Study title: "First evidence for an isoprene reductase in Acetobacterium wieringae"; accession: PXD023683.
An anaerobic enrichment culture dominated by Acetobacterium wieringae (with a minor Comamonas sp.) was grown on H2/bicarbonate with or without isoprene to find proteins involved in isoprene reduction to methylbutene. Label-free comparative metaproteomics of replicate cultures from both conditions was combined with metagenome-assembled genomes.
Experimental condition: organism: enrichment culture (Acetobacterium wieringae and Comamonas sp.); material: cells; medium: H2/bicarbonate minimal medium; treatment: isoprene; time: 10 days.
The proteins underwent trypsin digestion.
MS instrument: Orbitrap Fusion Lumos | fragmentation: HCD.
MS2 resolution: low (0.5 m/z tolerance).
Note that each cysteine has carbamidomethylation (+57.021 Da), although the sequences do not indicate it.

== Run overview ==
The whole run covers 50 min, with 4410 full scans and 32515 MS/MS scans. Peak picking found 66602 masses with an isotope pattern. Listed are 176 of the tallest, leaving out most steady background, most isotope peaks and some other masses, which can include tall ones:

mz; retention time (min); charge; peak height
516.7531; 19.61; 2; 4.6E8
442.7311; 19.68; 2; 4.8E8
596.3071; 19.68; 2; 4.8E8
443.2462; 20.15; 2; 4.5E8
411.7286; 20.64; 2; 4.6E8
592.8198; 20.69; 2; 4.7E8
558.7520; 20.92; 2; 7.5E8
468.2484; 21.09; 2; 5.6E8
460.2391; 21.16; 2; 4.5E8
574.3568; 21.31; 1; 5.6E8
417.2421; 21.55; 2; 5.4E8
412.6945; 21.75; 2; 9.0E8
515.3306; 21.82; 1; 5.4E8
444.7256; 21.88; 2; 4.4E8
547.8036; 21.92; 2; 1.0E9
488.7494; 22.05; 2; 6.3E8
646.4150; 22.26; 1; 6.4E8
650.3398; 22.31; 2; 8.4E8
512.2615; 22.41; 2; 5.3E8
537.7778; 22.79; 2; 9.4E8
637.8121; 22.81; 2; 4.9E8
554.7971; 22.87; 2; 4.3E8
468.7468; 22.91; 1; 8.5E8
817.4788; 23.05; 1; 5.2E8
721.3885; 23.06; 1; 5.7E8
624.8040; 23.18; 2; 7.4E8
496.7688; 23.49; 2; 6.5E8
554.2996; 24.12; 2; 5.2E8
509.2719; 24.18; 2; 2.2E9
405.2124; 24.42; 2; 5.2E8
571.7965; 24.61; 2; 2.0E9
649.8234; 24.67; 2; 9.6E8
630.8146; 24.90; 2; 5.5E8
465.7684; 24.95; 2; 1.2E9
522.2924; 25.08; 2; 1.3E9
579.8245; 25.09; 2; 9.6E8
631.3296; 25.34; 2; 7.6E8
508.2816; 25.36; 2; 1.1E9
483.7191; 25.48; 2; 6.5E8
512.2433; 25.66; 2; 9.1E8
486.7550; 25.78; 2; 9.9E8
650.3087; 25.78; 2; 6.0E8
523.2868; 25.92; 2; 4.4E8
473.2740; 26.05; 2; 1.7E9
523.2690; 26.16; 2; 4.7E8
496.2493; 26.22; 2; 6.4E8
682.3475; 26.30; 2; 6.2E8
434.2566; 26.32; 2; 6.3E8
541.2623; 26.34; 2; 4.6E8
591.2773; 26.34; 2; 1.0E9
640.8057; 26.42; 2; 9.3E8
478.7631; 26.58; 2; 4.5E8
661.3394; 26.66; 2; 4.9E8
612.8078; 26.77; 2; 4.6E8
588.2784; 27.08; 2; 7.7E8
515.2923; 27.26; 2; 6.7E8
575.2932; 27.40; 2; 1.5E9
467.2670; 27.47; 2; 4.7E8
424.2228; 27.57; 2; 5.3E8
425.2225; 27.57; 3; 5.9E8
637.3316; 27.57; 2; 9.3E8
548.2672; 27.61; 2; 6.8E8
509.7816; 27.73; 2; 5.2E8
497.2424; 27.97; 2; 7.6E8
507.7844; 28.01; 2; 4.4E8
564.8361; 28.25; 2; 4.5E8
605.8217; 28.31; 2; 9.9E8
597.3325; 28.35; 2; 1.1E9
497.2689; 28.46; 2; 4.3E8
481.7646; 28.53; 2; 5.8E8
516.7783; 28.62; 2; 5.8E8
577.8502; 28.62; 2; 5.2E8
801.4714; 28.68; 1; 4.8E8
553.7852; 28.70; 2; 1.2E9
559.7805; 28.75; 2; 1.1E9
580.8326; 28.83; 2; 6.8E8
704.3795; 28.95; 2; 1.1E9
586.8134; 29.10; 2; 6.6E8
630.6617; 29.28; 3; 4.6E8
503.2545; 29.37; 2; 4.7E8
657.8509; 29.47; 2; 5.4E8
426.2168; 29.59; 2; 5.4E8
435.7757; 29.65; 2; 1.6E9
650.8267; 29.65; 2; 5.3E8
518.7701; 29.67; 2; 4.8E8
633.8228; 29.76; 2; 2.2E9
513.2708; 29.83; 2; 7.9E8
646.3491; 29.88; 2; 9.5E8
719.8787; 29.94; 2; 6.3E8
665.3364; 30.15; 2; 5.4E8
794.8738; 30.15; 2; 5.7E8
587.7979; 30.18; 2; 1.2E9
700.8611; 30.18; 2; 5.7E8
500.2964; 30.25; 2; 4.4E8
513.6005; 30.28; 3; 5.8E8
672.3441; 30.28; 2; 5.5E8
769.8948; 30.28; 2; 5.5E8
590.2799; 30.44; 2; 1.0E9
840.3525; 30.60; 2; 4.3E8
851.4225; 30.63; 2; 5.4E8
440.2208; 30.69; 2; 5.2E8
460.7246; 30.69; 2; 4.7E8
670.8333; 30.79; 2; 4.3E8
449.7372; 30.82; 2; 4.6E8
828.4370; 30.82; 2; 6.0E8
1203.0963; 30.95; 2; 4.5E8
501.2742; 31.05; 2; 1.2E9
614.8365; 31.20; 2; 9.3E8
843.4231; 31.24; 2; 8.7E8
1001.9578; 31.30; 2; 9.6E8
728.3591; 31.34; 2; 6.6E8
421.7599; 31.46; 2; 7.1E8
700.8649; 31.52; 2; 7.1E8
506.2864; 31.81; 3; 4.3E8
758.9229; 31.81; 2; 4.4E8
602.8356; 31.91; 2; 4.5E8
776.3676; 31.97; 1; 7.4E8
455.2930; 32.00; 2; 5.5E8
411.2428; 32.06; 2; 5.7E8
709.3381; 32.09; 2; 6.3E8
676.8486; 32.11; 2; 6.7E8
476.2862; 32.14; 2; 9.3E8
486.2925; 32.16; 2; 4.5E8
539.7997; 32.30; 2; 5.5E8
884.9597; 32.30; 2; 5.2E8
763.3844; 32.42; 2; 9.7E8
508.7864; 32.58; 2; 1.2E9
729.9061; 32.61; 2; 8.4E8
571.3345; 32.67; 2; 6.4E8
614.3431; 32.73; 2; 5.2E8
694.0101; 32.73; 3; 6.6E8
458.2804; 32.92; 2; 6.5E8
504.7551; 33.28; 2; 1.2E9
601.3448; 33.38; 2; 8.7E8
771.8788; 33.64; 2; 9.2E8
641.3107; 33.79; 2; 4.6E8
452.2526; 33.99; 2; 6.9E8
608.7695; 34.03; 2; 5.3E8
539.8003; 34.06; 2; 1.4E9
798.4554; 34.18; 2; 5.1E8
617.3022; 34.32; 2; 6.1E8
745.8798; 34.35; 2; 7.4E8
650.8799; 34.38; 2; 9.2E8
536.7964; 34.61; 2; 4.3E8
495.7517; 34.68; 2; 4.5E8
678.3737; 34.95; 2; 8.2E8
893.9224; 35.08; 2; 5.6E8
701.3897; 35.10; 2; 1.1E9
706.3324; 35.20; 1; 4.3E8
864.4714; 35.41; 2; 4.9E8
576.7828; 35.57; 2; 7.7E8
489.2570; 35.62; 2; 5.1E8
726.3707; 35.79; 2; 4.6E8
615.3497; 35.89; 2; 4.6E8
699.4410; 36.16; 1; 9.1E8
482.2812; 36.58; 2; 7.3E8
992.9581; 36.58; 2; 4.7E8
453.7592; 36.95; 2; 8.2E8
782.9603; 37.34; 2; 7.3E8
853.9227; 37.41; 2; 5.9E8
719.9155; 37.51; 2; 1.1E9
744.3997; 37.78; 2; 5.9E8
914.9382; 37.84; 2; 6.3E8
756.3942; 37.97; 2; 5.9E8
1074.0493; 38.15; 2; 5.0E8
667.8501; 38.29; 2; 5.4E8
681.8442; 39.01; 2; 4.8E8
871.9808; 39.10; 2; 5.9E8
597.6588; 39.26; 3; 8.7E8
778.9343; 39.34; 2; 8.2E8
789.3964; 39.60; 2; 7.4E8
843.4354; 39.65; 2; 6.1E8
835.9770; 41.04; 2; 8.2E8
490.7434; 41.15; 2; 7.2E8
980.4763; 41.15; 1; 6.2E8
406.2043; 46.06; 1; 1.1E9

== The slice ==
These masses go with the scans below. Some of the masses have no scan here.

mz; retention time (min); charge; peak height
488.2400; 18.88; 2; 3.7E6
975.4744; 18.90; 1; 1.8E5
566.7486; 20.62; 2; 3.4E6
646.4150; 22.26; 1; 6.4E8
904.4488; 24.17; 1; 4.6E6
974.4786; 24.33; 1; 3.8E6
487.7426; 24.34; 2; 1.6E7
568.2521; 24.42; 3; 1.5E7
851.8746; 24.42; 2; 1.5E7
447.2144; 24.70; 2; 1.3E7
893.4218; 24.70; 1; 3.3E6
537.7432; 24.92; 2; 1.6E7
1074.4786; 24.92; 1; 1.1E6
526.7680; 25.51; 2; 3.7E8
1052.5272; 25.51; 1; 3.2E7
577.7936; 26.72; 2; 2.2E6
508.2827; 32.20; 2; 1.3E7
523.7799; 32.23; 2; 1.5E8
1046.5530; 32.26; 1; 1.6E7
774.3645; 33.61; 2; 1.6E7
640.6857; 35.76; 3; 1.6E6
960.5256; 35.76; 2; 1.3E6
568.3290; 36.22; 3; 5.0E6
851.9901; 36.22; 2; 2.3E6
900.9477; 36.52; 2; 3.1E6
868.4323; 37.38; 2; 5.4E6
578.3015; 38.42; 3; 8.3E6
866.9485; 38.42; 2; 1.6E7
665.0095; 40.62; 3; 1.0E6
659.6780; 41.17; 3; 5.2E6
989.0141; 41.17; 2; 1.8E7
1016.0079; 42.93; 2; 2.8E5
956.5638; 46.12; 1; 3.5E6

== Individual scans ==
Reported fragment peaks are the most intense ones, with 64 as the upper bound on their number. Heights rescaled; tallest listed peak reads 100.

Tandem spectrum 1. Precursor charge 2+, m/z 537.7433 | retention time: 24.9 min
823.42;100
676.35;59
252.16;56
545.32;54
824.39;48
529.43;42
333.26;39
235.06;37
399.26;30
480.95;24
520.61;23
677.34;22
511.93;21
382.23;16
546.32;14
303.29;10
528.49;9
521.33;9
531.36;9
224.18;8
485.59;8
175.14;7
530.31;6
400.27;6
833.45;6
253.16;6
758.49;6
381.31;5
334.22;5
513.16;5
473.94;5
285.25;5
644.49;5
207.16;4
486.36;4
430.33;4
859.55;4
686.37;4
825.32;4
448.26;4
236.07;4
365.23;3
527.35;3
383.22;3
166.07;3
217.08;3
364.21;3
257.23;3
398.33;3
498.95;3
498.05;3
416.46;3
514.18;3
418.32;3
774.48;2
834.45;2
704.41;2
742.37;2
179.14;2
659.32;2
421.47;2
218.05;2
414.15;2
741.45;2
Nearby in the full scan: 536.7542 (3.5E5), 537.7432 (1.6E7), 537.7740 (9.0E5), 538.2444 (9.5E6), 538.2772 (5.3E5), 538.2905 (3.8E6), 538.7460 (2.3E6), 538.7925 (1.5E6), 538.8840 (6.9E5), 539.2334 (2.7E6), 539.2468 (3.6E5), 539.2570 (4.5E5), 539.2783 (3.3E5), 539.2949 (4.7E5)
Labelled peaks: 175.14 -> y1 | 224.18 -> a2 | 235.06 -> b2-NH3 | 252.16 -> b2 | 333.26 -> y3 | 381.31 -> b3-H2O | 382.23 -> b3-NH3 | 383.22 -> b3-NH3 M+1 | 399.26 -> b3 | 400.27 -> b3 M+1 | 430.33 -> y4-H2O | 448.26 -> y4 | 480.95 -> y8^2 | 527.35 -> y5-H2O | 530.31 -> b4 | 545.32 -> y5 | 546.32 -> y5 M+1 | 659.32 -> y6-NH3 | 676.35 -> y6 | 677.34 -> y6 M+1 | 742.37 -> b6 | 823.42 -> y7 | 824.39 -> y7 M+1
Ranking:
  NHFMPDTGR | very high

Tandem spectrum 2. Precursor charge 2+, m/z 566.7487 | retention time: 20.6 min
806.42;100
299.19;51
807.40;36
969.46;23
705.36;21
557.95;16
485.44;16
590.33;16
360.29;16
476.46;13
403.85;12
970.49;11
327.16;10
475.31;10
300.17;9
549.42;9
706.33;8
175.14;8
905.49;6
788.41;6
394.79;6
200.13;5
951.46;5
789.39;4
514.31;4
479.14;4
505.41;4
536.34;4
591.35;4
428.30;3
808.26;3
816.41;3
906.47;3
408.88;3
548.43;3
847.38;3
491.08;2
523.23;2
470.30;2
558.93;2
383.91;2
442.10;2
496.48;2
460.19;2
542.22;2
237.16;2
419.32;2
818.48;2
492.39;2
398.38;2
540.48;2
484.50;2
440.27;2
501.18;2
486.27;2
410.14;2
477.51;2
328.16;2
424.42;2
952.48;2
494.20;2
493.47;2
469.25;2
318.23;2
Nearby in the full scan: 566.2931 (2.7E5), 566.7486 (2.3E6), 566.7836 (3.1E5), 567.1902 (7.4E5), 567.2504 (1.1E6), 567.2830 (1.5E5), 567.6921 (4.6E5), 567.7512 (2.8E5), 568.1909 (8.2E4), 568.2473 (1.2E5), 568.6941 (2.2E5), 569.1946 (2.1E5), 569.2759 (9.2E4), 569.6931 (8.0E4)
Labelled peaks: 175.14 -> y1 | 299.19 -> a2 | 327.16 -> b2 | 403.85 -> y8^2 | 442.10 -> b3 | 476.46 -> y9-H2O^2 | 485.44 -> y9^2 | 557.95 -> p-H2O^2 | 788.41 -> y8-H2O | 806.42 -> y8 | 807.40 -> y8 M+1 | 951.46 -> y9-H2O | 969.46 -> y9 | 970.49 -> y9 M+1
Ranking:
  YYDAESAASR | low

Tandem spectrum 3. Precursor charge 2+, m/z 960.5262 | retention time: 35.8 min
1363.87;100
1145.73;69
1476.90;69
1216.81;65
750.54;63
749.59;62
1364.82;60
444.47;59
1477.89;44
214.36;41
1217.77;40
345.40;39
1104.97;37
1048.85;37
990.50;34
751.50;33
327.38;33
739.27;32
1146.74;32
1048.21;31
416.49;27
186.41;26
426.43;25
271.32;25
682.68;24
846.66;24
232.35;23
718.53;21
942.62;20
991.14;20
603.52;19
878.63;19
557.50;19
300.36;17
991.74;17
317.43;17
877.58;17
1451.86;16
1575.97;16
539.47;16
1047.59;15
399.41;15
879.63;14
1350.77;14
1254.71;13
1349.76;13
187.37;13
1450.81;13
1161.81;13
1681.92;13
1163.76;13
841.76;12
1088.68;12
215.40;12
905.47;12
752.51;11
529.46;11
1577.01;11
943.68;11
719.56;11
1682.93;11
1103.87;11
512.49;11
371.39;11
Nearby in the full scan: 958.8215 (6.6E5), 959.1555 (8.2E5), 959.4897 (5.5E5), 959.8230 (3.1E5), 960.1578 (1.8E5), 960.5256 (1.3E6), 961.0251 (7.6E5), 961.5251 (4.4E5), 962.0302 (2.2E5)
Labelled peaks: 232.35 -> b3 | 300.36 -> y3-NH3 | 317.43 -> y3 | 327.38 -> b4-H2O | 345.40 -> b4 | 426.43 -> b5-H2O | 444.47 -> b5 | 529.46 -> a6 | 539.47 -> b6-H2O | 557.50 -> b6 | 603.52 -> y6 | 682.68 -> y13^2 | 718.53 -> y7 | 719.56 -> y7 M+1 | 739.27 -> y14^2 | 846.66 -> y8 | 942.62 -> y9-NH3 | 943.68 -> y9-NH3 M+1 | 1088.68 -> y10 | 1145.73 -> y11 | 1146.74 -> y11 M+1 | 1216.81 -> y12 | 1217.77 -> y12 M+1 | 1363.87 -> y13 | 1364.82 -> y13 M+1 | 1476.90 -> y14 | 1477.89 -> y14 M+1 | 1575.97 -> y15 | 1577.01 -> y15 M+1
Ranking:
  SGSLVIFAGELKDQTGAVK | very high

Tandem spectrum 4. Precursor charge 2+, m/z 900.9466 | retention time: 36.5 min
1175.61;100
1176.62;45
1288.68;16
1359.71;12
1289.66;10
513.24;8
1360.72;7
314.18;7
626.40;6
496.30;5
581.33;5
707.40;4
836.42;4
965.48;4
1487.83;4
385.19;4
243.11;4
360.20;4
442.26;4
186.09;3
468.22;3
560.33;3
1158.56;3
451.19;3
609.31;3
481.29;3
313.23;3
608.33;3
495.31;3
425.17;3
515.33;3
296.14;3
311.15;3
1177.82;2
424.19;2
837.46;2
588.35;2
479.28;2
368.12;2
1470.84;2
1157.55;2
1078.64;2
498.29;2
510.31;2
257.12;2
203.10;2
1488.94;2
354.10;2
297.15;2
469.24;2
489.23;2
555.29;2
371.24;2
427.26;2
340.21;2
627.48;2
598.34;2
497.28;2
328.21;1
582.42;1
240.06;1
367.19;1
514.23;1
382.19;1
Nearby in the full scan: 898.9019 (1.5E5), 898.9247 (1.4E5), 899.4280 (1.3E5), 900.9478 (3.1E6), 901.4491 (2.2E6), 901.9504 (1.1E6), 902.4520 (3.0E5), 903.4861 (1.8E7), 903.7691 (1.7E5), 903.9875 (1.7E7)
Labelled peaks: 186.09 -> b3 | 296.14 -> b4-H2O | 314.18 -> b4 | 360.20 -> y3 | 424.19 -> b5-H2O | 425.17 -> b5-NH3 | 442.26 -> b5 | 489.23 -> y4 | 495.31 -> b6-H2O | 496.30 -> b6-NH3 | 497.28 -> b6-NH3 M+1 | 513.24 -> b6 | 514.23 -> b6 M+1 | 560.33 -> y5 | 588.35 -> y10^2 | 608.33 -> b7-H2O | 609.31 -> b7-NH3 | 626.40 -> b7 | 627.48 -> b7 M+1 | 707.40 -> y6 | 1078.64 -> y9 | 1157.55 -> y10-H2O | 1158.56 -> y10-NH3 | 1175.61 -> y10 | 1176.62 -> y10 M+1 | 1288.68 -> y11 | 1289.66 -> y11 M+1 | 1359.71 -> y12 | 1360.72 -> y12 M+1 | 1470.84 -> y13-NH3 | 1487.83 -> y13 | 1488.94 -> y13 M+1
Ranking:
  AGGQQALPLEEFAEQGR | very high

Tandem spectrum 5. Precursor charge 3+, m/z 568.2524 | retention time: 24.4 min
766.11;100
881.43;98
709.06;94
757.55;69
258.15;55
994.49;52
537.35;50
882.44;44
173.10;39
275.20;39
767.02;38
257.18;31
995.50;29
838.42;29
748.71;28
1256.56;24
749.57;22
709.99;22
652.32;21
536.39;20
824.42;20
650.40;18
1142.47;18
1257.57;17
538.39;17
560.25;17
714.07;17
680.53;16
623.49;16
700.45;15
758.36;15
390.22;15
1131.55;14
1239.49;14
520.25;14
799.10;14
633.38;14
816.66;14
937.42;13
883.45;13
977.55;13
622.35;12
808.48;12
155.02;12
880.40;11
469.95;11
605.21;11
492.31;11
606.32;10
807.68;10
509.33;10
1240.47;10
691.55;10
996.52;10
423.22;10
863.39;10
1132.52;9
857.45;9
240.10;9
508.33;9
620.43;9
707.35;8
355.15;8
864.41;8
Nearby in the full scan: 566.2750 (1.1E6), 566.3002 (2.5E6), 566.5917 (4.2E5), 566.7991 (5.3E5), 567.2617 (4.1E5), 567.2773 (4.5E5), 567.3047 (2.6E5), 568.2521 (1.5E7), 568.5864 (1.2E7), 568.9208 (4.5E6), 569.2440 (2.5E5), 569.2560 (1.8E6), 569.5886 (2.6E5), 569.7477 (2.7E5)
Labelled peaks: 155.02 -> b2-H2O | 173.10 -> b2 | 257.18 -> y2-H2O | 258.15 -> y2-NH3 | 275.20 -> y2 | 355.15 -> b7^2 | 390.22 -> y3 | 520.25 -> y4-NH3 | 537.35 -> y4 | 538.39 -> y4 M+1 | 623.49 -> y11^2 | 652.32 -> y5 | 680.53 -> y12^2 | 709.06 -> y13^2 | 766.11 -> y14^2 | 816.66 -> y15^2 | 824.42 -> y7 | 863.39 -> y8-H2O | 881.43 -> y8 | 882.44 -> y8 M+1 | 994.49 -> y9 | 995.50 -> y9 M+1 | 1131.55 -> y10 | 1132.52 -> y10 M+1
Ranking:
  ATNGNNHLGGDDFDQK | very high

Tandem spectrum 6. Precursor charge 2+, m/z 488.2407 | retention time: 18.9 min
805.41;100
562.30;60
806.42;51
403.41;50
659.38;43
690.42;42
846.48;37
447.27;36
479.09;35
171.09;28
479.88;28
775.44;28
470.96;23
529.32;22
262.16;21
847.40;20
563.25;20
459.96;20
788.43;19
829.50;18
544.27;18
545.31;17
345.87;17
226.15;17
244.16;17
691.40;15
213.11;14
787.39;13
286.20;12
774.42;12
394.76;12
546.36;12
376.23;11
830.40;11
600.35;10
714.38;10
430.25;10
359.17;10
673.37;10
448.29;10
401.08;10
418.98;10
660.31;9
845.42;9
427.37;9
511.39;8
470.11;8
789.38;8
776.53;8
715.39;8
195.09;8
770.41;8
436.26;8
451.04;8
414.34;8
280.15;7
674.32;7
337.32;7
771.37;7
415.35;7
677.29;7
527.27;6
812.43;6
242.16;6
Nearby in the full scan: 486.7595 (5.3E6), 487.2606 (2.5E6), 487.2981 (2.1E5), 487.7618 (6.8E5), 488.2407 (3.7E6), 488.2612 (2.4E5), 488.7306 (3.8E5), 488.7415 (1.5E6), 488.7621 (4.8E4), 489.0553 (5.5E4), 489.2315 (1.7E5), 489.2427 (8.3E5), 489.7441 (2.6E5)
Labelled peaks: 171.09 -> b2 | 244.16 -> y2-H2O | 262.16 -> y2 | 286.20 -> b3 | 345.87 -> y6^2 | 359.17 -> y3-NH3 | 376.23 -> y3 | 403.41 -> y7^2 | 414.34 -> b4 | 430.25 -> y4-NH3 | 447.27 -> y4 | 448.29 -> y4 M+1 | 459.96 -> y8^2 | 479.09 -> p-H2O^2 | 511.39 -> b5-H2O | 529.32 -> b5 | 544.27 -> y5-H2O | 562.30 -> y5 | 563.25 -> y5 M+1 | 600.35 -> b6 | 673.37 -> y6-NH3 | 690.42 -> y6 | 691.40 -> y6 M+1 | 714.38 -> b7 | 787.39 -> y7-H2O | 788.43 -> y7-NH3 | 789.38 -> y7-NH3 M+1 | 805.41 -> y7 | 806.42 -> y7 M+1 | 812.43 -> b8-NH3 | 829.50 -> b8 | 830.40 -> b8 M+1
Ranking:
  GLDKDANDK | very high

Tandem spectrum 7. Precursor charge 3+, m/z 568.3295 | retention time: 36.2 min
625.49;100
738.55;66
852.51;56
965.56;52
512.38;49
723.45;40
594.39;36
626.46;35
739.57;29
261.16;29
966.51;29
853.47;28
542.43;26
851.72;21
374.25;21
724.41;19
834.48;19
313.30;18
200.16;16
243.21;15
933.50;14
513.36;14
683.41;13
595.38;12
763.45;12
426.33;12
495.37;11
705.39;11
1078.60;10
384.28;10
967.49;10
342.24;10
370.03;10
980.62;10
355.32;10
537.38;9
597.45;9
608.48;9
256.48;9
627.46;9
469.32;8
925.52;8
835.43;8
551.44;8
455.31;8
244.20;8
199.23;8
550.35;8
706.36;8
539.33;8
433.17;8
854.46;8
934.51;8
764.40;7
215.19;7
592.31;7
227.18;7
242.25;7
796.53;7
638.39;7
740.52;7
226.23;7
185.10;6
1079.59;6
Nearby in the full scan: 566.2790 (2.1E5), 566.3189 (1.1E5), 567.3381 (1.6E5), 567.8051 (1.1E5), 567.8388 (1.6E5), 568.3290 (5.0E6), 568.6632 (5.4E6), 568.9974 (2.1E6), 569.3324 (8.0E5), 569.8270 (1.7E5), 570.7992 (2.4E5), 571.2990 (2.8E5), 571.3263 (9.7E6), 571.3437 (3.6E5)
Labelled peaks: 200.16 -> b2 | 243.21 -> y2-H2O | 261.16 -> y2 | 313.30 -> b3 | 370.03 -> b7^2 | 374.25 -> y3 | 384.28 -> b4 | 426.33 -> b8^2 | 495.37 -> b5-NH3 | 512.38 -> b5 | 513.36 -> b5 M+1 | 537.38 -> y4 | 594.39 -> y5 | 595.38 -> y5 M+1 | 597.45 -> a6 | 608.48 -> b6-NH3 | 625.49 -> b6 | 626.46 -> b6 M+1 | 705.39 -> y6-H2O | 723.45 -> y6 | 724.41 -> y6 M+1 | 738.55 -> b7 | 739.57 -> b7 M+1 | 834.48 -> y7-H2O | 835.43 -> y7-H2O M+1 | 851.72 -> b8 | 852.51 -> y7 | 853.47 -> y7 M+1 | 965.56 -> y8 | 966.51 -> y8 M+1 | 980.62 -> b9 | 1078.60 -> y9 | 1079.59 -> y9 M+1
Ranking:
  KAIAQILLEEGYINK | very high

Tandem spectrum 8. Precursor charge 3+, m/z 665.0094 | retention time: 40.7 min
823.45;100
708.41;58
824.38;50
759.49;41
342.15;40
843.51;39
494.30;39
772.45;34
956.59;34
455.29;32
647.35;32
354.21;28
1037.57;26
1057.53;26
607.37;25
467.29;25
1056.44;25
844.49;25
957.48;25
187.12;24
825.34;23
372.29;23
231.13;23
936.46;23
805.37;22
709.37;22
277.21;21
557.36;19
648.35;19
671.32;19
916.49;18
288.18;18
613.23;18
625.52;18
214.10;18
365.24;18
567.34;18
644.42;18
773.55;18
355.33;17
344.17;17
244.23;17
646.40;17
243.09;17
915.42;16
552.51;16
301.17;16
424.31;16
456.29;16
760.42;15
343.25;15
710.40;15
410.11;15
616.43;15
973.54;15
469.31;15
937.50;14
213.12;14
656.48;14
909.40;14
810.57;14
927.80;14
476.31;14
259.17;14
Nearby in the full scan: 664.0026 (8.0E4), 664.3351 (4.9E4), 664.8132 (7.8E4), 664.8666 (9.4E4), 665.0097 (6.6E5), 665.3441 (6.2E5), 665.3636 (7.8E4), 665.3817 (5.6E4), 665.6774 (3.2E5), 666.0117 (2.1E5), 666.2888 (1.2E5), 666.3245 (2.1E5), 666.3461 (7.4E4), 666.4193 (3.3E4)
Labelled peaks: 214.10 -> b2 | 342.15 -> b3 | 365.24 -> y3 | 455.29 -> b4 | 476.31 -> y4-H2O | 494.30 -> y4 | 607.37 -> y5 | 708.41 -> y6 | 709.37 -> y6 M+1 | 823.45 -> y7 | 824.38 -> y7 M+1 | 936.46 -> y8 | 937.50 -> y8 M+1 | 956.59 -> b9 | 957.48 -> b9 M+1 | 1037.57 -> y9 | 1057.53 -> b10
Ranking:
  VNQIGTLTETLDTIEM(+15.99)AK | very high

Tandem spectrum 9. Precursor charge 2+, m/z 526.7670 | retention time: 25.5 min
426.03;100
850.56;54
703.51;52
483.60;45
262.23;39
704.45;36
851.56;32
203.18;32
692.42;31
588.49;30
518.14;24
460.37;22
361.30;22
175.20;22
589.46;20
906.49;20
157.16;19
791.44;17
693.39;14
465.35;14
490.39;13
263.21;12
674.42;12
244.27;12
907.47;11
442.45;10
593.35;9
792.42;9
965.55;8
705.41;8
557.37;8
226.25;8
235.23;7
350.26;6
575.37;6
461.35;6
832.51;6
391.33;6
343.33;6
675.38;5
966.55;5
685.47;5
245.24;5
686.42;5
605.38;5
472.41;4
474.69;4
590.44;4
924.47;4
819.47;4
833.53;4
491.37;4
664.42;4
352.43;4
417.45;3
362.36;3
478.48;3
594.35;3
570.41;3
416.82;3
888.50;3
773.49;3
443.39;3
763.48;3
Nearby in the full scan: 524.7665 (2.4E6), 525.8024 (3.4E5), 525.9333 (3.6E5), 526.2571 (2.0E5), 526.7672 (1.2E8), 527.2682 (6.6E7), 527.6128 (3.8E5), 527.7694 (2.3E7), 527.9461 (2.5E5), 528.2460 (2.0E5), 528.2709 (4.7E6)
Labelled peaks: 175.20 -> a2 | 203.18 -> b2 | 244.27 -> y2-H2O | 262.23 -> y2 | 350.26 -> b3 | 352.43 -> y6^2 | 361.30 -> y3 | 362.36 -> y3 M+1 | 426.03 -> y7^2 | 442.45 -> y4-H2O | 460.37 -> y4 | 461.35 -> y4 M+1 | 465.35 -> b4 | 483.60 -> y8^2 | 518.14 -> p-H2O^2 | 570.41 -> y5-H2O | 575.37 -> b5-H2O | 588.49 -> y5 | 593.35 -> b5 | 594.35 -> b5 M+1 | 664.42 -> a6 | 674.42 -> b6-H2O | 685.47 -> y6-H2O | 692.42 -> b6 | 693.39 -> b6 M+1 | 703.51 -> y6 | 763.48 -> a7 | 773.49 -> b7-H2O | 791.44 -> b7 | 792.42 -> b7 M+1 | 832.51 -> y7-H2O | 850.56 -> y7 | 851.56 -> y7 M+1 | 888.50 -> b8-H2O | 906.49 -> b8 | 907.47 -> b8 M+1 | 965.55 -> y8 | 966.55 -> y8 M+1
Ranking:
  SDFDKVVDK | very high

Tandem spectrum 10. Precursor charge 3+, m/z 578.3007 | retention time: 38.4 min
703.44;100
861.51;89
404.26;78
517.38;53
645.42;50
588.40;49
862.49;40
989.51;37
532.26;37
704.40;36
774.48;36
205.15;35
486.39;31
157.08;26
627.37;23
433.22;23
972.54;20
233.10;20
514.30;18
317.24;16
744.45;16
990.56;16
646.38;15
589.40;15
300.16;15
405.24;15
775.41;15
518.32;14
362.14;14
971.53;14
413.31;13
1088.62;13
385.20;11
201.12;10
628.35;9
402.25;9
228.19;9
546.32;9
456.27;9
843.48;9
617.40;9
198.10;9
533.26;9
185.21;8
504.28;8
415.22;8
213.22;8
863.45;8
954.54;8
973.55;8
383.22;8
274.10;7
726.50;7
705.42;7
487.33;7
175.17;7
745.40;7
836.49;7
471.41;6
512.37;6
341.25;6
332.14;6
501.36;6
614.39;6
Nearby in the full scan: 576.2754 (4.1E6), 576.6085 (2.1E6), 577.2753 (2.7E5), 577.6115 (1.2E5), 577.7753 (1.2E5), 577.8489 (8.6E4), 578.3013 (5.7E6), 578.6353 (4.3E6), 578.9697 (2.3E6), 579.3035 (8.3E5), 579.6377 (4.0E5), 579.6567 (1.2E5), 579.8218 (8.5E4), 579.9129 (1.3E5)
Labelled peaks: 157.08 -> y1-H2O | 175.17 -> y1 | 205.15 -> a2 | 228.19 -> y2-H2O | 233.10 -> b2 | 300.16 -> y3-NH3 | 317.24 -> y3 | 362.14 -> b3 | 404.26 -> y4 | 415.22 -> b4-H2O | 433.22 -> b4 | 471.41 -> b9-H2O^2 | 504.28 -> a5 | 514.30 -> b5-H2O | 517.38 -> y5 | 518.32 -> y5 M+1 | 532.26 -> b5 | 533.26 -> b5 M+1 | 588.40 -> y6 | 589.40 -> y6 M+1 | 617.40 -> a6 | 627.37 -> b6-H2O | 628.35 -> b6-H2O M+1 | 645.42 -> b6 | 646.38 -> b6 M+1 | 703.44 -> y7 | 704.40 -> y7 M+1 | 726.50 -> b7-H2O | 744.45 -> b7 | 745.40 -> b7 M+1 | 774.48 -> y8 | 775.41 -> y8 M+1 | 843.48 -> y9-H2O | 861.51 -> y9 | 862.49 -> y9 M+1 | 971.53 -> y10-H2O | 972.54 -> y10-NH3 | 973.55 -> y10-NH3 M+1 | 989.51 -> y10 | 990.56 -> y10 M+1 | 1088.62 -> y11
Ranking:
  TMEAVLVQSADAISAAR | very high

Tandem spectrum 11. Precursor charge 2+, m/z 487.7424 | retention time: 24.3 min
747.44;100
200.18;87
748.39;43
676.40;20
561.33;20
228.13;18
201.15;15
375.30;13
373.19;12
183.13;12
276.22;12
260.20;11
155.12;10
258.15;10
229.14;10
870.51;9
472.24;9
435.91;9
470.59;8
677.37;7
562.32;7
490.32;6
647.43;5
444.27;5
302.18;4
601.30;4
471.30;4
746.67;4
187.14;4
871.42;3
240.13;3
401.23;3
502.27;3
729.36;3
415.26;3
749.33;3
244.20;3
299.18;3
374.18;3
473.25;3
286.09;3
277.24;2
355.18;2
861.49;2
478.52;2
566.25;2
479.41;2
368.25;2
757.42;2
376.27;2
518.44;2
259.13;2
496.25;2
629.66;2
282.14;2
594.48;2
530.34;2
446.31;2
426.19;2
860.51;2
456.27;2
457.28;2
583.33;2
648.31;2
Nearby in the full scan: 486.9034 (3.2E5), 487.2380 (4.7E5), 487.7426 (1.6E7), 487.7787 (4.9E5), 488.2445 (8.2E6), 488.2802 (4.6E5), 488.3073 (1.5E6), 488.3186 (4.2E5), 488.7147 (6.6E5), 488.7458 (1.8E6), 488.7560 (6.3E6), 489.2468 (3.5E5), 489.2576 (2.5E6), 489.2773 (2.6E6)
Labelled peaks: 200.18 -> a2 | 228.13 -> b2 | 258.15 -> y2-H2O | 276.22 -> y2 | 299.18 -> b3 | 375.30 -> y3 | 376.27 -> y3 M+1 | 472.24 -> y4-H2O | 490.32 -> y4 | 561.33 -> y5 | 562.32 -> y5 M+1 | 676.40 -> y6 | 677.37 -> y6 M+1 | 729.36 -> y7-H2O | 747.44 -> y7 | 748.39 -> y7 M+1
Ranking:
  NIADADVEK | very high

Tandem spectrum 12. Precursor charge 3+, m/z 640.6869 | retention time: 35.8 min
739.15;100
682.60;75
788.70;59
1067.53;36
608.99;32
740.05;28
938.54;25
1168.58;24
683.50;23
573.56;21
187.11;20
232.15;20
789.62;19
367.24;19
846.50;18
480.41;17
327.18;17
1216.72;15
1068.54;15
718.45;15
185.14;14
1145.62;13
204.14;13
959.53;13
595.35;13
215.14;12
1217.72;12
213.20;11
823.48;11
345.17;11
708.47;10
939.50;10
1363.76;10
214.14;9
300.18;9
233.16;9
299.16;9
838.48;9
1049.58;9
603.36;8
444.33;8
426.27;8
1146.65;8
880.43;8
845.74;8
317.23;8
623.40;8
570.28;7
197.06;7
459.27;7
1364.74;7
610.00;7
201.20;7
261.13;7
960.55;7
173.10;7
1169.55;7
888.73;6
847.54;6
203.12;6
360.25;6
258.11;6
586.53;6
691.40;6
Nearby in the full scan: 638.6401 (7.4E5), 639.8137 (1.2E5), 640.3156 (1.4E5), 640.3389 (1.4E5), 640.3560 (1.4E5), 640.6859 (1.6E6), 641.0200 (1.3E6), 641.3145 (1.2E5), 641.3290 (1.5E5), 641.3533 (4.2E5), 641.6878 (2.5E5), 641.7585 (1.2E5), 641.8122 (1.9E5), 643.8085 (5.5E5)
The same neutral mass as scan 3, at another charge and at about the same time. The peaks in common include scan 3's y6, y7, y8, y11, y12, y13, y13^2 and y14^2.
Labelled peaks: 173.10 -> b4^2 | 204.14 -> a3 | 232.15 -> b3 | 299.16 -> y3-H2O | 300.18 -> y3-NH3 | 317.23 -> y3 | 327.18 -> b4-H2O | 345.17 -> b4 | 426.27 -> b5-H2O | 444.33 -> b5 | 480.41 -> y9^2 | 573.56 -> y11^2 | 603.36 -> y6 | 608.99 -> y12^2 | 682.60 -> y13^2 | 718.45 -> y7 | 739.15 -> y14^2 | 788.70 -> y15^2 | 846.50 -> y8 | 847.54 -> y8 M+1 | 888.73 -> y17^2 | 959.53 -> y9 | 960.55 -> y9 M+1 | 1145.62 -> y11 | 1146.65 -> y11 M+1 | 1216.72 -> y12 | 1217.72 -> y12 M+1 | 1363.76 -> y13 | 1364.74 -> y13 M+1
Ranking:
  SGSLVIFAGELKDQTGAVK | very high

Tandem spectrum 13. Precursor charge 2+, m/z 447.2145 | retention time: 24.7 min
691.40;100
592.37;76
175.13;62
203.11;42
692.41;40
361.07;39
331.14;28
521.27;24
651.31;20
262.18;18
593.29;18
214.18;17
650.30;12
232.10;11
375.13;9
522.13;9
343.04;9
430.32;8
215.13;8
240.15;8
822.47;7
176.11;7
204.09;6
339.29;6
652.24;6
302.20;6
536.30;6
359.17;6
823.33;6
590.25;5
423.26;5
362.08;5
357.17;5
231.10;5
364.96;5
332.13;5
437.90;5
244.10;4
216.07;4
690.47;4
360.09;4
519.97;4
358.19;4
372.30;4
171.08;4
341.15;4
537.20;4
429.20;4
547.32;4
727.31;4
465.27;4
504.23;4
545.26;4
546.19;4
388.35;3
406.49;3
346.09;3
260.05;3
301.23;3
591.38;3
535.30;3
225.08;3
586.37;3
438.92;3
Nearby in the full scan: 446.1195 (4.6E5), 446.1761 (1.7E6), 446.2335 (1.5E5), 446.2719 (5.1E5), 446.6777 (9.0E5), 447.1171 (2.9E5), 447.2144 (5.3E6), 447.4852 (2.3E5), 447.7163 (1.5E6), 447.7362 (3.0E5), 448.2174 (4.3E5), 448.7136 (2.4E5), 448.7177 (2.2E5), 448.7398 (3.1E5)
Labelled peaks: 175.13 -> a2 | 203.11 -> b2 | 262.18 -> y2 | 302.20 -> b3 | 361.07 -> y3 | 362.08 -> y3 M+1 | 504.23 -> y4-NH3 | 521.27 -> y4 | 522.13 -> y4 M+1 | 592.37 -> y5 | 593.29 -> y5 M+1 | 691.40 -> y6 | 692.41 -> y6 M+1 | 822.47 -> y7
Ranking:
  AMVACVDK | very high

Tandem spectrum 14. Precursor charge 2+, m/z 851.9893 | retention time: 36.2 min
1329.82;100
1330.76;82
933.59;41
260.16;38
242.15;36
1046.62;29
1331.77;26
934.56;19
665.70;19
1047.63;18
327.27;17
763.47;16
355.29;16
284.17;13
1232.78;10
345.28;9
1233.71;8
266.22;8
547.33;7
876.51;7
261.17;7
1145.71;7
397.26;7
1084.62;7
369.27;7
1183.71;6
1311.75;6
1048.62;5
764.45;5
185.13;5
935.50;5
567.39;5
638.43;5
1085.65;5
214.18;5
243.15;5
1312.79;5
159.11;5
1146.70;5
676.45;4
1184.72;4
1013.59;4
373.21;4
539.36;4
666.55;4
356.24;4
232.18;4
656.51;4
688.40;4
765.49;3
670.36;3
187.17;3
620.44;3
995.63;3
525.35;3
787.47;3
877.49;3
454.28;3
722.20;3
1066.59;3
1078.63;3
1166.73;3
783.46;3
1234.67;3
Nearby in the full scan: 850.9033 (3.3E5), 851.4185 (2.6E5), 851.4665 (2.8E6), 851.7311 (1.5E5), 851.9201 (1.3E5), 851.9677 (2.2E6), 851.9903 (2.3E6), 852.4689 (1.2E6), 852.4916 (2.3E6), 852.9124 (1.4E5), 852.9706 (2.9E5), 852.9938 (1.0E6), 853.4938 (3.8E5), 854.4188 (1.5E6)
Labelled peaks: 665.70 -> b12^2 | 1078.63 -> y9 | 1166.73 -> b11 | 1311.75 -> b12-H2O | 1329.82 -> b12 | 1330.76 -> b12 M+1
Ranking:
  KAIAQILLEEGYINK | very low

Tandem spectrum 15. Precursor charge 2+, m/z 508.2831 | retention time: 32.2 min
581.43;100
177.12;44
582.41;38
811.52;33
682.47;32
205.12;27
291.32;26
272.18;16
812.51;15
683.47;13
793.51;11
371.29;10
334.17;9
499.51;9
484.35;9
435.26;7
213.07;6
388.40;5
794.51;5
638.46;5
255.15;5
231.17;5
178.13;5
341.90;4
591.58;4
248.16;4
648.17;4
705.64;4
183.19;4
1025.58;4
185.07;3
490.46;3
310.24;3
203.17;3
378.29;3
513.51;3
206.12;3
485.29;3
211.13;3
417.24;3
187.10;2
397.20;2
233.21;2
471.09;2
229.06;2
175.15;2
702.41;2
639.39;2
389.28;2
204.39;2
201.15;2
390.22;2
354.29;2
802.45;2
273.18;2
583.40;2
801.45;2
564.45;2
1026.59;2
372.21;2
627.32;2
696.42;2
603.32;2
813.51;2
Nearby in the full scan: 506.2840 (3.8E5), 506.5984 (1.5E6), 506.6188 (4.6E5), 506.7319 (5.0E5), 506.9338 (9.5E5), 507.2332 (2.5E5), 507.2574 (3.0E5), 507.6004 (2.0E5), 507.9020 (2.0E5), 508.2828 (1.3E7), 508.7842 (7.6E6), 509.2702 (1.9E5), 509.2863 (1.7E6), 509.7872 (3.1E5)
Labelled peaks: 175.15 -> y1 | 177.12 -> a2 | 187.10 -> b2-H2O | 205.12 -> b2 | 255.15 -> y2-NH3 | 272.18 -> y2 | 291.32 -> y5^2 | 334.17 -> b3 | 341.90 -> y6^2 | 371.29 -> y3 | 372.21 -> y3 M+1 | 417.24 -> b4-H2O | 435.26 -> b4 | 484.35 -> y4 | 485.29 -> y4 M+1 | 499.51 -> p-H2O^2 | 581.43 -> y5 | 582.41 -> y5 M+1 | 627.32 -> b6-H2O | 682.47 -> y6 | 683.47 -> y6 M+1 | 793.51 -> y7-H2O | 811.52 -> y7 | 812.51 -> y7 M+1
Ranking:
  GFETPIVPR | very high

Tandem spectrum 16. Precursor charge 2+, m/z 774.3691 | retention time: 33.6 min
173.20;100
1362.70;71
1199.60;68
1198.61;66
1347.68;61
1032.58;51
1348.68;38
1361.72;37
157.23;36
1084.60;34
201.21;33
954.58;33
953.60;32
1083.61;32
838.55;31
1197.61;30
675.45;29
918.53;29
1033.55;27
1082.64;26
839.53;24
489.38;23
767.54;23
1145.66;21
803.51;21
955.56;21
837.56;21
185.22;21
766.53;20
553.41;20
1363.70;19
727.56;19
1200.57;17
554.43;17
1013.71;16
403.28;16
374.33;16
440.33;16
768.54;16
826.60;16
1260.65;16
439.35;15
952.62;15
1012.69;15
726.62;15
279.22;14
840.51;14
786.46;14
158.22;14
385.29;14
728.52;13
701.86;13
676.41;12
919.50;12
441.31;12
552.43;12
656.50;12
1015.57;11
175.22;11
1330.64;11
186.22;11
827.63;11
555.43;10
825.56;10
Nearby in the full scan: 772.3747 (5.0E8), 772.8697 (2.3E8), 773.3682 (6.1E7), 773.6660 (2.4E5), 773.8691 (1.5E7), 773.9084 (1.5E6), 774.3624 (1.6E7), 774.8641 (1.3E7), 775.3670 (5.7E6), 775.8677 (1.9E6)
Labelled peaks: 173.20 -> a2 | 201.21 -> b2 | 374.33 -> y3 | 385.29 -> b4-H2O | 403.28 -> b4 | 489.38 -> y4 | 675.45 -> y5 | 676.41 -> y5 M+1 | 786.46 -> y6-NH3 | 803.51 -> y6 | 918.53 -> y7 | 919.50 -> y7 M+1 | 1015.57 -> y8-NH3 | 1032.58 -> y8 | 1033.55 -> y8 M+1 | 1145.66 -> y9 | 1260.65 -> y10 | 1330.64 -> y11-NH3 | 1347.68 -> y11 | 1348.68 -> y11 M+1
Ranking:
  SISDLNDQWDNIK | very high

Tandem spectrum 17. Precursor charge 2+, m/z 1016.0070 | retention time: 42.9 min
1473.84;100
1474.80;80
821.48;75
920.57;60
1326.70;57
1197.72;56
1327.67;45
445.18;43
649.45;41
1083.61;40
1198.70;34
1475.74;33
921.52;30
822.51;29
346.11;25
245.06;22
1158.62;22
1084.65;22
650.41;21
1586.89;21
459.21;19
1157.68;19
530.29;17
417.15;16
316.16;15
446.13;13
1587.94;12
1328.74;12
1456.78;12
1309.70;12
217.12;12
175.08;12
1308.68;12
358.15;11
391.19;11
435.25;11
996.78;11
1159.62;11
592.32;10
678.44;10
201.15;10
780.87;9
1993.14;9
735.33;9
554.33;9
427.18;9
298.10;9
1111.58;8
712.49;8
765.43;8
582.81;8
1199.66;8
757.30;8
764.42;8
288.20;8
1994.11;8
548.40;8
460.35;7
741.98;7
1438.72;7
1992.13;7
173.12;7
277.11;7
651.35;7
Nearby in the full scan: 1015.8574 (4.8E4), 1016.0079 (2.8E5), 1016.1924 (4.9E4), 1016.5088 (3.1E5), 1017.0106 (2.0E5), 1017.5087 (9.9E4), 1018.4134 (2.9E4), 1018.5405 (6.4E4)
Labelled peaks: 173.12 -> a2 | 175.08 -> y1 | 201.15 -> b2 | 298.10 -> b3-H2O | 316.16 -> b3 | 417.15 -> a4 or y3-H2O | 427.18 -> b4-H2O | 435.25 -> y3 | 445.18 -> b4 | 446.13 -> b4 M+1 | 530.29 -> a5 | 548.40 -> y4 | 649.45 -> y5 | 650.41 -> y5 M+1 | 764.42 -> y6 | 821.48 -> y7 | 822.51 -> y7 M+1 | 920.57 -> y8 | 921.52 -> y8 M+1 | 1083.61 -> y9 | 1084.65 -> y9 M+1 | 1111.58 -> b9 | 1197.72 -> y10 | 1198.70 -> y10 M+1 | 1308.68 -> y11-H2O | 1309.70 -> y11-NH3 | 1326.70 -> y11 | 1327.67 -> y11 M+1 | 1456.78 -> y12-NH3 | 1473.84 -> y12 | 1474.80 -> y12 M+1 | 1586.89 -> y13 | 1587.94 -> y13 M+1
Ranking:
  VTDEIFENYVGDTLFLR | very high

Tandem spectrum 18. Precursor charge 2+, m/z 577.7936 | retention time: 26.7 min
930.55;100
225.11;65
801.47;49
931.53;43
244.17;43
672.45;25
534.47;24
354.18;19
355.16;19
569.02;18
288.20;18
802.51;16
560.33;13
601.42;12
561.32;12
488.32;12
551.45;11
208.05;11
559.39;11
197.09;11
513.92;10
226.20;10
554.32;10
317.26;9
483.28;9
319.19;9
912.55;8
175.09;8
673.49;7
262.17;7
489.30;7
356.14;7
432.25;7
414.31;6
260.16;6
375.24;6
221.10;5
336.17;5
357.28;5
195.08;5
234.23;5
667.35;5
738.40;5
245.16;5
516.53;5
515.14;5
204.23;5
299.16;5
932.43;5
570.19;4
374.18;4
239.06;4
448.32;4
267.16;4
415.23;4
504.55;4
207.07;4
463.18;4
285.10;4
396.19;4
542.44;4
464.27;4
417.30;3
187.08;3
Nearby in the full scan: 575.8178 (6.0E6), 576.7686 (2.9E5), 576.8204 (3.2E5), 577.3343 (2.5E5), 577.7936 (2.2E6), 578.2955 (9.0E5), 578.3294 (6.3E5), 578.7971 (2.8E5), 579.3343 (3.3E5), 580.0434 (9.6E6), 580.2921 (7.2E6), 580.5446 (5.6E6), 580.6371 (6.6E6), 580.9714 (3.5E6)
Labelled peaks: 175.09 -> y1 | 197.09 -> a2 | 207.07 -> b2-H2O | 225.11 -> b2 | 288.20 -> y2 | 336.17 -> b3-H2O | 354.18 -> b3 | 417.30 -> y3 | 483.28 -> b4 | 488.32 -> y4 | 534.47 -> y9^2 | 554.32 -> b5 | 569.02 -> p-H2O^2 | 601.42 -> y5 | 667.35 -> b6 | 672.45 -> y6 | 673.49 -> y6 M+1 | 738.40 -> b7 | 801.47 -> y7 | 802.51 -> y7 M+1 | 912.55 -> y8-H2O | 930.55 -> y8 | 931.53 -> y8 M+1
Ranking:
  SHEEAIAELR | very high

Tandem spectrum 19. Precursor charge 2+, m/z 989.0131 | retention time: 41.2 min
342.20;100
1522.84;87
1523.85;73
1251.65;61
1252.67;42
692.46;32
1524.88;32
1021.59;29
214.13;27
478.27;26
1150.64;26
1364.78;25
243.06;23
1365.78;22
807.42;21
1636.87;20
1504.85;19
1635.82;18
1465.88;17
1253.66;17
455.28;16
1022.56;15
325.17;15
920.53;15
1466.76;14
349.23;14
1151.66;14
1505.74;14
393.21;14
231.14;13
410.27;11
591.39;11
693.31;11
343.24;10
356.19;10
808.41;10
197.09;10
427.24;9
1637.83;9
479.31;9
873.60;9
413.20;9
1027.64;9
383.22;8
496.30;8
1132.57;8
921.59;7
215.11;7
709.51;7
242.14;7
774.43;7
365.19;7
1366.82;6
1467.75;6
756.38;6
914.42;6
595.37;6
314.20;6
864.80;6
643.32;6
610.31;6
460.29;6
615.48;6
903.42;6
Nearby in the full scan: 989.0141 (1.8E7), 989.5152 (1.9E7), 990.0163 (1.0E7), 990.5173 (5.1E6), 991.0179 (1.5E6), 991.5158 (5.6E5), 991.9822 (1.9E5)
Relative to scan 8, this peptide measures about 15.99 Da lighter. Shared peaks include that scan's b2, b3 and b4. Shifted by that mass: that scan's y3 to 349.23, y4 to 478.27, y5 to 591.39, y6 to 692.46, y7 to 807.42.
Labelled peaks: 197.09 -> b2-NH3 | 214.13 -> b2 | 314.20 -> a3 | 325.17 -> b3-NH3 | 342.20 -> b3 | 349.23 -> y3 | 427.24 -> a4 | 455.28 -> b4 | 460.29 -> y4-H2O | 478.27 -> y4 | 479.31 -> y4 M+1 | 591.39 -> y5 | 595.37 -> b6-H2O | 692.46 -> y6 | 693.31 -> y6 M+1 | 709.51 -> b7-NH3 | 807.42 -> y7 | 808.41 -> y7 M+1 | 873.60 -> y16-H2O^2 | 903.42 -> y8-NH3 | 920.53 -> y8 | 921.59 -> y8 M+1 | 1021.59 -> y9 | 1022.56 -> y9 M+1 | 1132.57 -> y10-H2O | 1150.64 -> y10 | 1151.66 -> y10 M+1 | 1251.65 -> y11 | 1252.67 -> y11 M+1 | 1364.78 -> y12 | 1365.78 -> y12 M+1 | 1465.88 -> y13 | 1466.76 -> y13 M+1 | 1504.85 -> y14-H2O | 1522.84 -> y14 | 1523.85 -> y14 M+1 | 1635.82 -> y15 | 1636.87 -> y15 M+1
Ranking:
  VNQIGTLTETLDTIEMAK | very high

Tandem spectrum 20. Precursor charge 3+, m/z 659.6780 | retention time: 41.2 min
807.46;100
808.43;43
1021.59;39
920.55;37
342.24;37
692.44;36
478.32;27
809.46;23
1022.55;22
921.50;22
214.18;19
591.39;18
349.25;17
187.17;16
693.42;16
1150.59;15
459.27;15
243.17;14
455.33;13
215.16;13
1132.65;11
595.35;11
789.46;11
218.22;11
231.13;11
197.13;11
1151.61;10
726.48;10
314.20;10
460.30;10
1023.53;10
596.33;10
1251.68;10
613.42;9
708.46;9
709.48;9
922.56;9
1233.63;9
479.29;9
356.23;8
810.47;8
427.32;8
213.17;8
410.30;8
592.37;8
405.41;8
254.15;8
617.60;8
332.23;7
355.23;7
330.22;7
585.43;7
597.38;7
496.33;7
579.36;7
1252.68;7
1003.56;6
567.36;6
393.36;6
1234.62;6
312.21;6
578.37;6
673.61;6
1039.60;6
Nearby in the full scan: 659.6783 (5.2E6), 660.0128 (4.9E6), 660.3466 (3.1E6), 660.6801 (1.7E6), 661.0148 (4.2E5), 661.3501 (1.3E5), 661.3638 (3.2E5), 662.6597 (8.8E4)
The same neutral mass as scan 19, in a different charge state and at about the same time. Shared peaks include that scan's y4, y5, y6, y7, y8, y9, y10 and y11.
Labelled peaks: 197.13 -> b2-NH3 | 214.18 -> b2 | 218.22 -> y2 | 314.20 -> a3 | 332.23 -> y3-NH3 | 342.24 -> b3 | 349.25 -> y3 | 427.32 -> a4 | 455.33 -> b4 | 478.32 -> y4 | 479.29 -> y4 M+1 | 585.43 -> a6 | 591.39 -> y5 | 592.37 -> y5 M+1 | 595.35 -> b6-H2O | 613.42 -> b6 | 617.60 -> y11-H2O^2 | 692.44 -> y6 | 693.42 -> y6 M+1 | 708.46 -> b7-H2O | 726.48 -> b7 | 789.46 -> y7-H2O | 807.46 -> y7 | 808.43 -> y7 M+1 | 920.55 -> y8 | 921.50 -> y8 M+1 | 1003.56 -> y9-H2O | 1021.59 -> y9 | 1022.55 -> y9 M+1 | 1039.60 -> b10-H2O | 1132.65 -> y10-H2O | 1150.59 -> y10 | 1151.61 -> y10 M+1 | 1233.63 -> y11-H2O | 1251.68 -> y11 | 1252.68 -> y11 M+1
Ranking:
  VNQIGTLTETLDTIEMAK | very high

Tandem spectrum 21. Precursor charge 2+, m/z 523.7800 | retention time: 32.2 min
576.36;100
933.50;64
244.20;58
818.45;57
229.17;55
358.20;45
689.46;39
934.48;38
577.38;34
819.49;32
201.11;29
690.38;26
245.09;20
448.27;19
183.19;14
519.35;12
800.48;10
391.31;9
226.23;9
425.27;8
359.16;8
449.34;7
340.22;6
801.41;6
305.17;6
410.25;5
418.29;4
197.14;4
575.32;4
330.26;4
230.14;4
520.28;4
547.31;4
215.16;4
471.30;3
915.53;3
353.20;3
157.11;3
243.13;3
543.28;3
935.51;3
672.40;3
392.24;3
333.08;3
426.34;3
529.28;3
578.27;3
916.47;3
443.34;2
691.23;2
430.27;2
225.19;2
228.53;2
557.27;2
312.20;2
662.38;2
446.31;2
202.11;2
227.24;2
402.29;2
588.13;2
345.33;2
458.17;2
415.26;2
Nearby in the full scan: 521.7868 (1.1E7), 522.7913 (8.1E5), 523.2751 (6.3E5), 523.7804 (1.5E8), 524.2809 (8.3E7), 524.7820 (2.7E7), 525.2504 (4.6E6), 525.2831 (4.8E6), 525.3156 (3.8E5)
Labelled peaks: 201.11 -> a2 | 226.23 -> y2-H2O | 229.17 -> b2 | 244.20 -> y2 | 330.26 -> a3 | 340.22 -> b3-H2O | 358.20 -> b3 | 359.16 -> b3 M+1 | 391.31 -> y3 | 392.24 -> y3 M+1 | 430.27 -> y4-H2O | 443.34 -> a4 | 448.27 -> y4 | 449.34 -> y4 M+1 | 471.30 -> b4 | 519.35 -> y5 | 520.28 -> y5 M+1 | 576.36 -> y6 | 577.38 -> y6 M+1 | 672.40 -> y7-NH3 | 689.46 -> y7 | 800.48 -> y8-H2O | 818.45 -> y8 | 819.49 -> y8 M+1 | 915.53 -> y9-H2O | 933.50 -> y9 | 934.48 -> y9 M+1
Ranking:
  LDELGAGFPK | very high

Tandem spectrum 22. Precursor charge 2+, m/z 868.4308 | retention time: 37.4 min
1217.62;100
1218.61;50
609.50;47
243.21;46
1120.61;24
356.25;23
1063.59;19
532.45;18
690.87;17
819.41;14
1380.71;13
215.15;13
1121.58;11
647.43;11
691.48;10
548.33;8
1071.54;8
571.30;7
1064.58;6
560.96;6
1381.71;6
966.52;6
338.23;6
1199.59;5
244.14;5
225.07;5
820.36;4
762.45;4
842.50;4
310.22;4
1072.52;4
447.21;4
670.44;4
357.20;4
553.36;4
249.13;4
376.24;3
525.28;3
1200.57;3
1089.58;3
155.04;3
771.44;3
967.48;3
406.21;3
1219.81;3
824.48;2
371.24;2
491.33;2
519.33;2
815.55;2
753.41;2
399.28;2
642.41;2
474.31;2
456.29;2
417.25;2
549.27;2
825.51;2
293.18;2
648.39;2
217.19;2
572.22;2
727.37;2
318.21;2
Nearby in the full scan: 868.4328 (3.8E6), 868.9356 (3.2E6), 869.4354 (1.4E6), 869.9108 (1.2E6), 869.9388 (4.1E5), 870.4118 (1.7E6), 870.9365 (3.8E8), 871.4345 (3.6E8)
Labelled peaks: 215.15 -> a2 | 225.07 -> b2-H2O | 243.21 -> b2 | 338.23 -> b3-H2O | 356.25 -> b3 | 357.20 -> b3 M+1 | 376.24 -> y4 | 447.21 -> y5 | 491.33 -> a4 | 519.33 -> b4 | 532.45 -> y11^2 | 548.33 -> y6 | 549.27 -> y6 M+1 | 560.96 -> y12^2 | 609.50 -> y13^2 | 647.43 -> y7 | 648.39 -> y7 M+1 | 690.87 -> y14^2 | 753.41 -> b7-NH3 | 762.45 -> y8 | 819.41 -> y9 | 820.36 -> y9 M+1 | 966.52 -> y10 | 967.48 -> y10 M+1 | 1063.59 -> y11 | 1064.58 -> y11 M+1 | 1071.54 -> b10-H2O | 1072.52 -> b10-H2O M+1 | 1089.58 -> b10 | 1120.61 -> y12 | 1121.58 -> y12 M+1 | 1199.59 -> y13-H2O | 1217.62 -> y13 | 1218.61 -> y13 M+1 | 1380.71 -> y14 | 1381.71 -> y14 M+1
Ranking:
  ELIYPGPFGDVTAGGDK | very high

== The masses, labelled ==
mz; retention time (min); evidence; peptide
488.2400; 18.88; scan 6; GLDKDANDK
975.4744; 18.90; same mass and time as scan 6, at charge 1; GLDKDANDK
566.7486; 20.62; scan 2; YYDAESAASR (uncertain)
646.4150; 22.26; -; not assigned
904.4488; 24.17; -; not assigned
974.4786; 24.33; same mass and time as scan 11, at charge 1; NIADADVEK
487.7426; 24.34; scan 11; NIADADVEK
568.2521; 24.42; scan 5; ATNGNNHLGGDDFDQK
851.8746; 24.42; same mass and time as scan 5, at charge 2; ATNGNNHLGGDDFDQK
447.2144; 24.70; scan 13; AMVACVDK
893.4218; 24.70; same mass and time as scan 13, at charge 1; AMVACVDK
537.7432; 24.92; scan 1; NHFMPDTGR
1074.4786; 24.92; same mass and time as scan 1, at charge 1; NHFMPDTGR
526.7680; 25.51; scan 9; SDFDKVVDK
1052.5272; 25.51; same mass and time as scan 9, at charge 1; SDFDKVVDK
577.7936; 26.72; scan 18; SHEEAIAELR
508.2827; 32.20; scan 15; GFETPIVPR
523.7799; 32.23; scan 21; LDELGAGFPK
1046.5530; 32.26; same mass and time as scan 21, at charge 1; LDELGAGFPK
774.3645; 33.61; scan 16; SISDLNDQWDNIK
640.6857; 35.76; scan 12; SGSLVIFAGELKDQTGAVK
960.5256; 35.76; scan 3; SGSLVIFAGELKDQTGAVK
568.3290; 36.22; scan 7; KAIAQILLEEGYINK
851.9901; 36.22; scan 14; KAIAQILLEEGYINK (only a guess)
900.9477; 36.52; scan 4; AGGQQALPLEEFAEQGR
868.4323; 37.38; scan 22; ELIYPGPFGDVTAGGDK
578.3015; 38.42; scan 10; TMEAVLVQSADAISAAR
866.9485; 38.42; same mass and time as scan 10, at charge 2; TMEAVLVQSADAISAAR
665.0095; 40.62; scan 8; VNQIGTLTETLDTIEM(+15.99)AK
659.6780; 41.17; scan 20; VNQIGTLTETLDTIEMAK
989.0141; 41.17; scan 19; VNQIGTLTETLDTIEMAK
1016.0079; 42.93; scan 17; VTDEIFENYVGDTLFLR
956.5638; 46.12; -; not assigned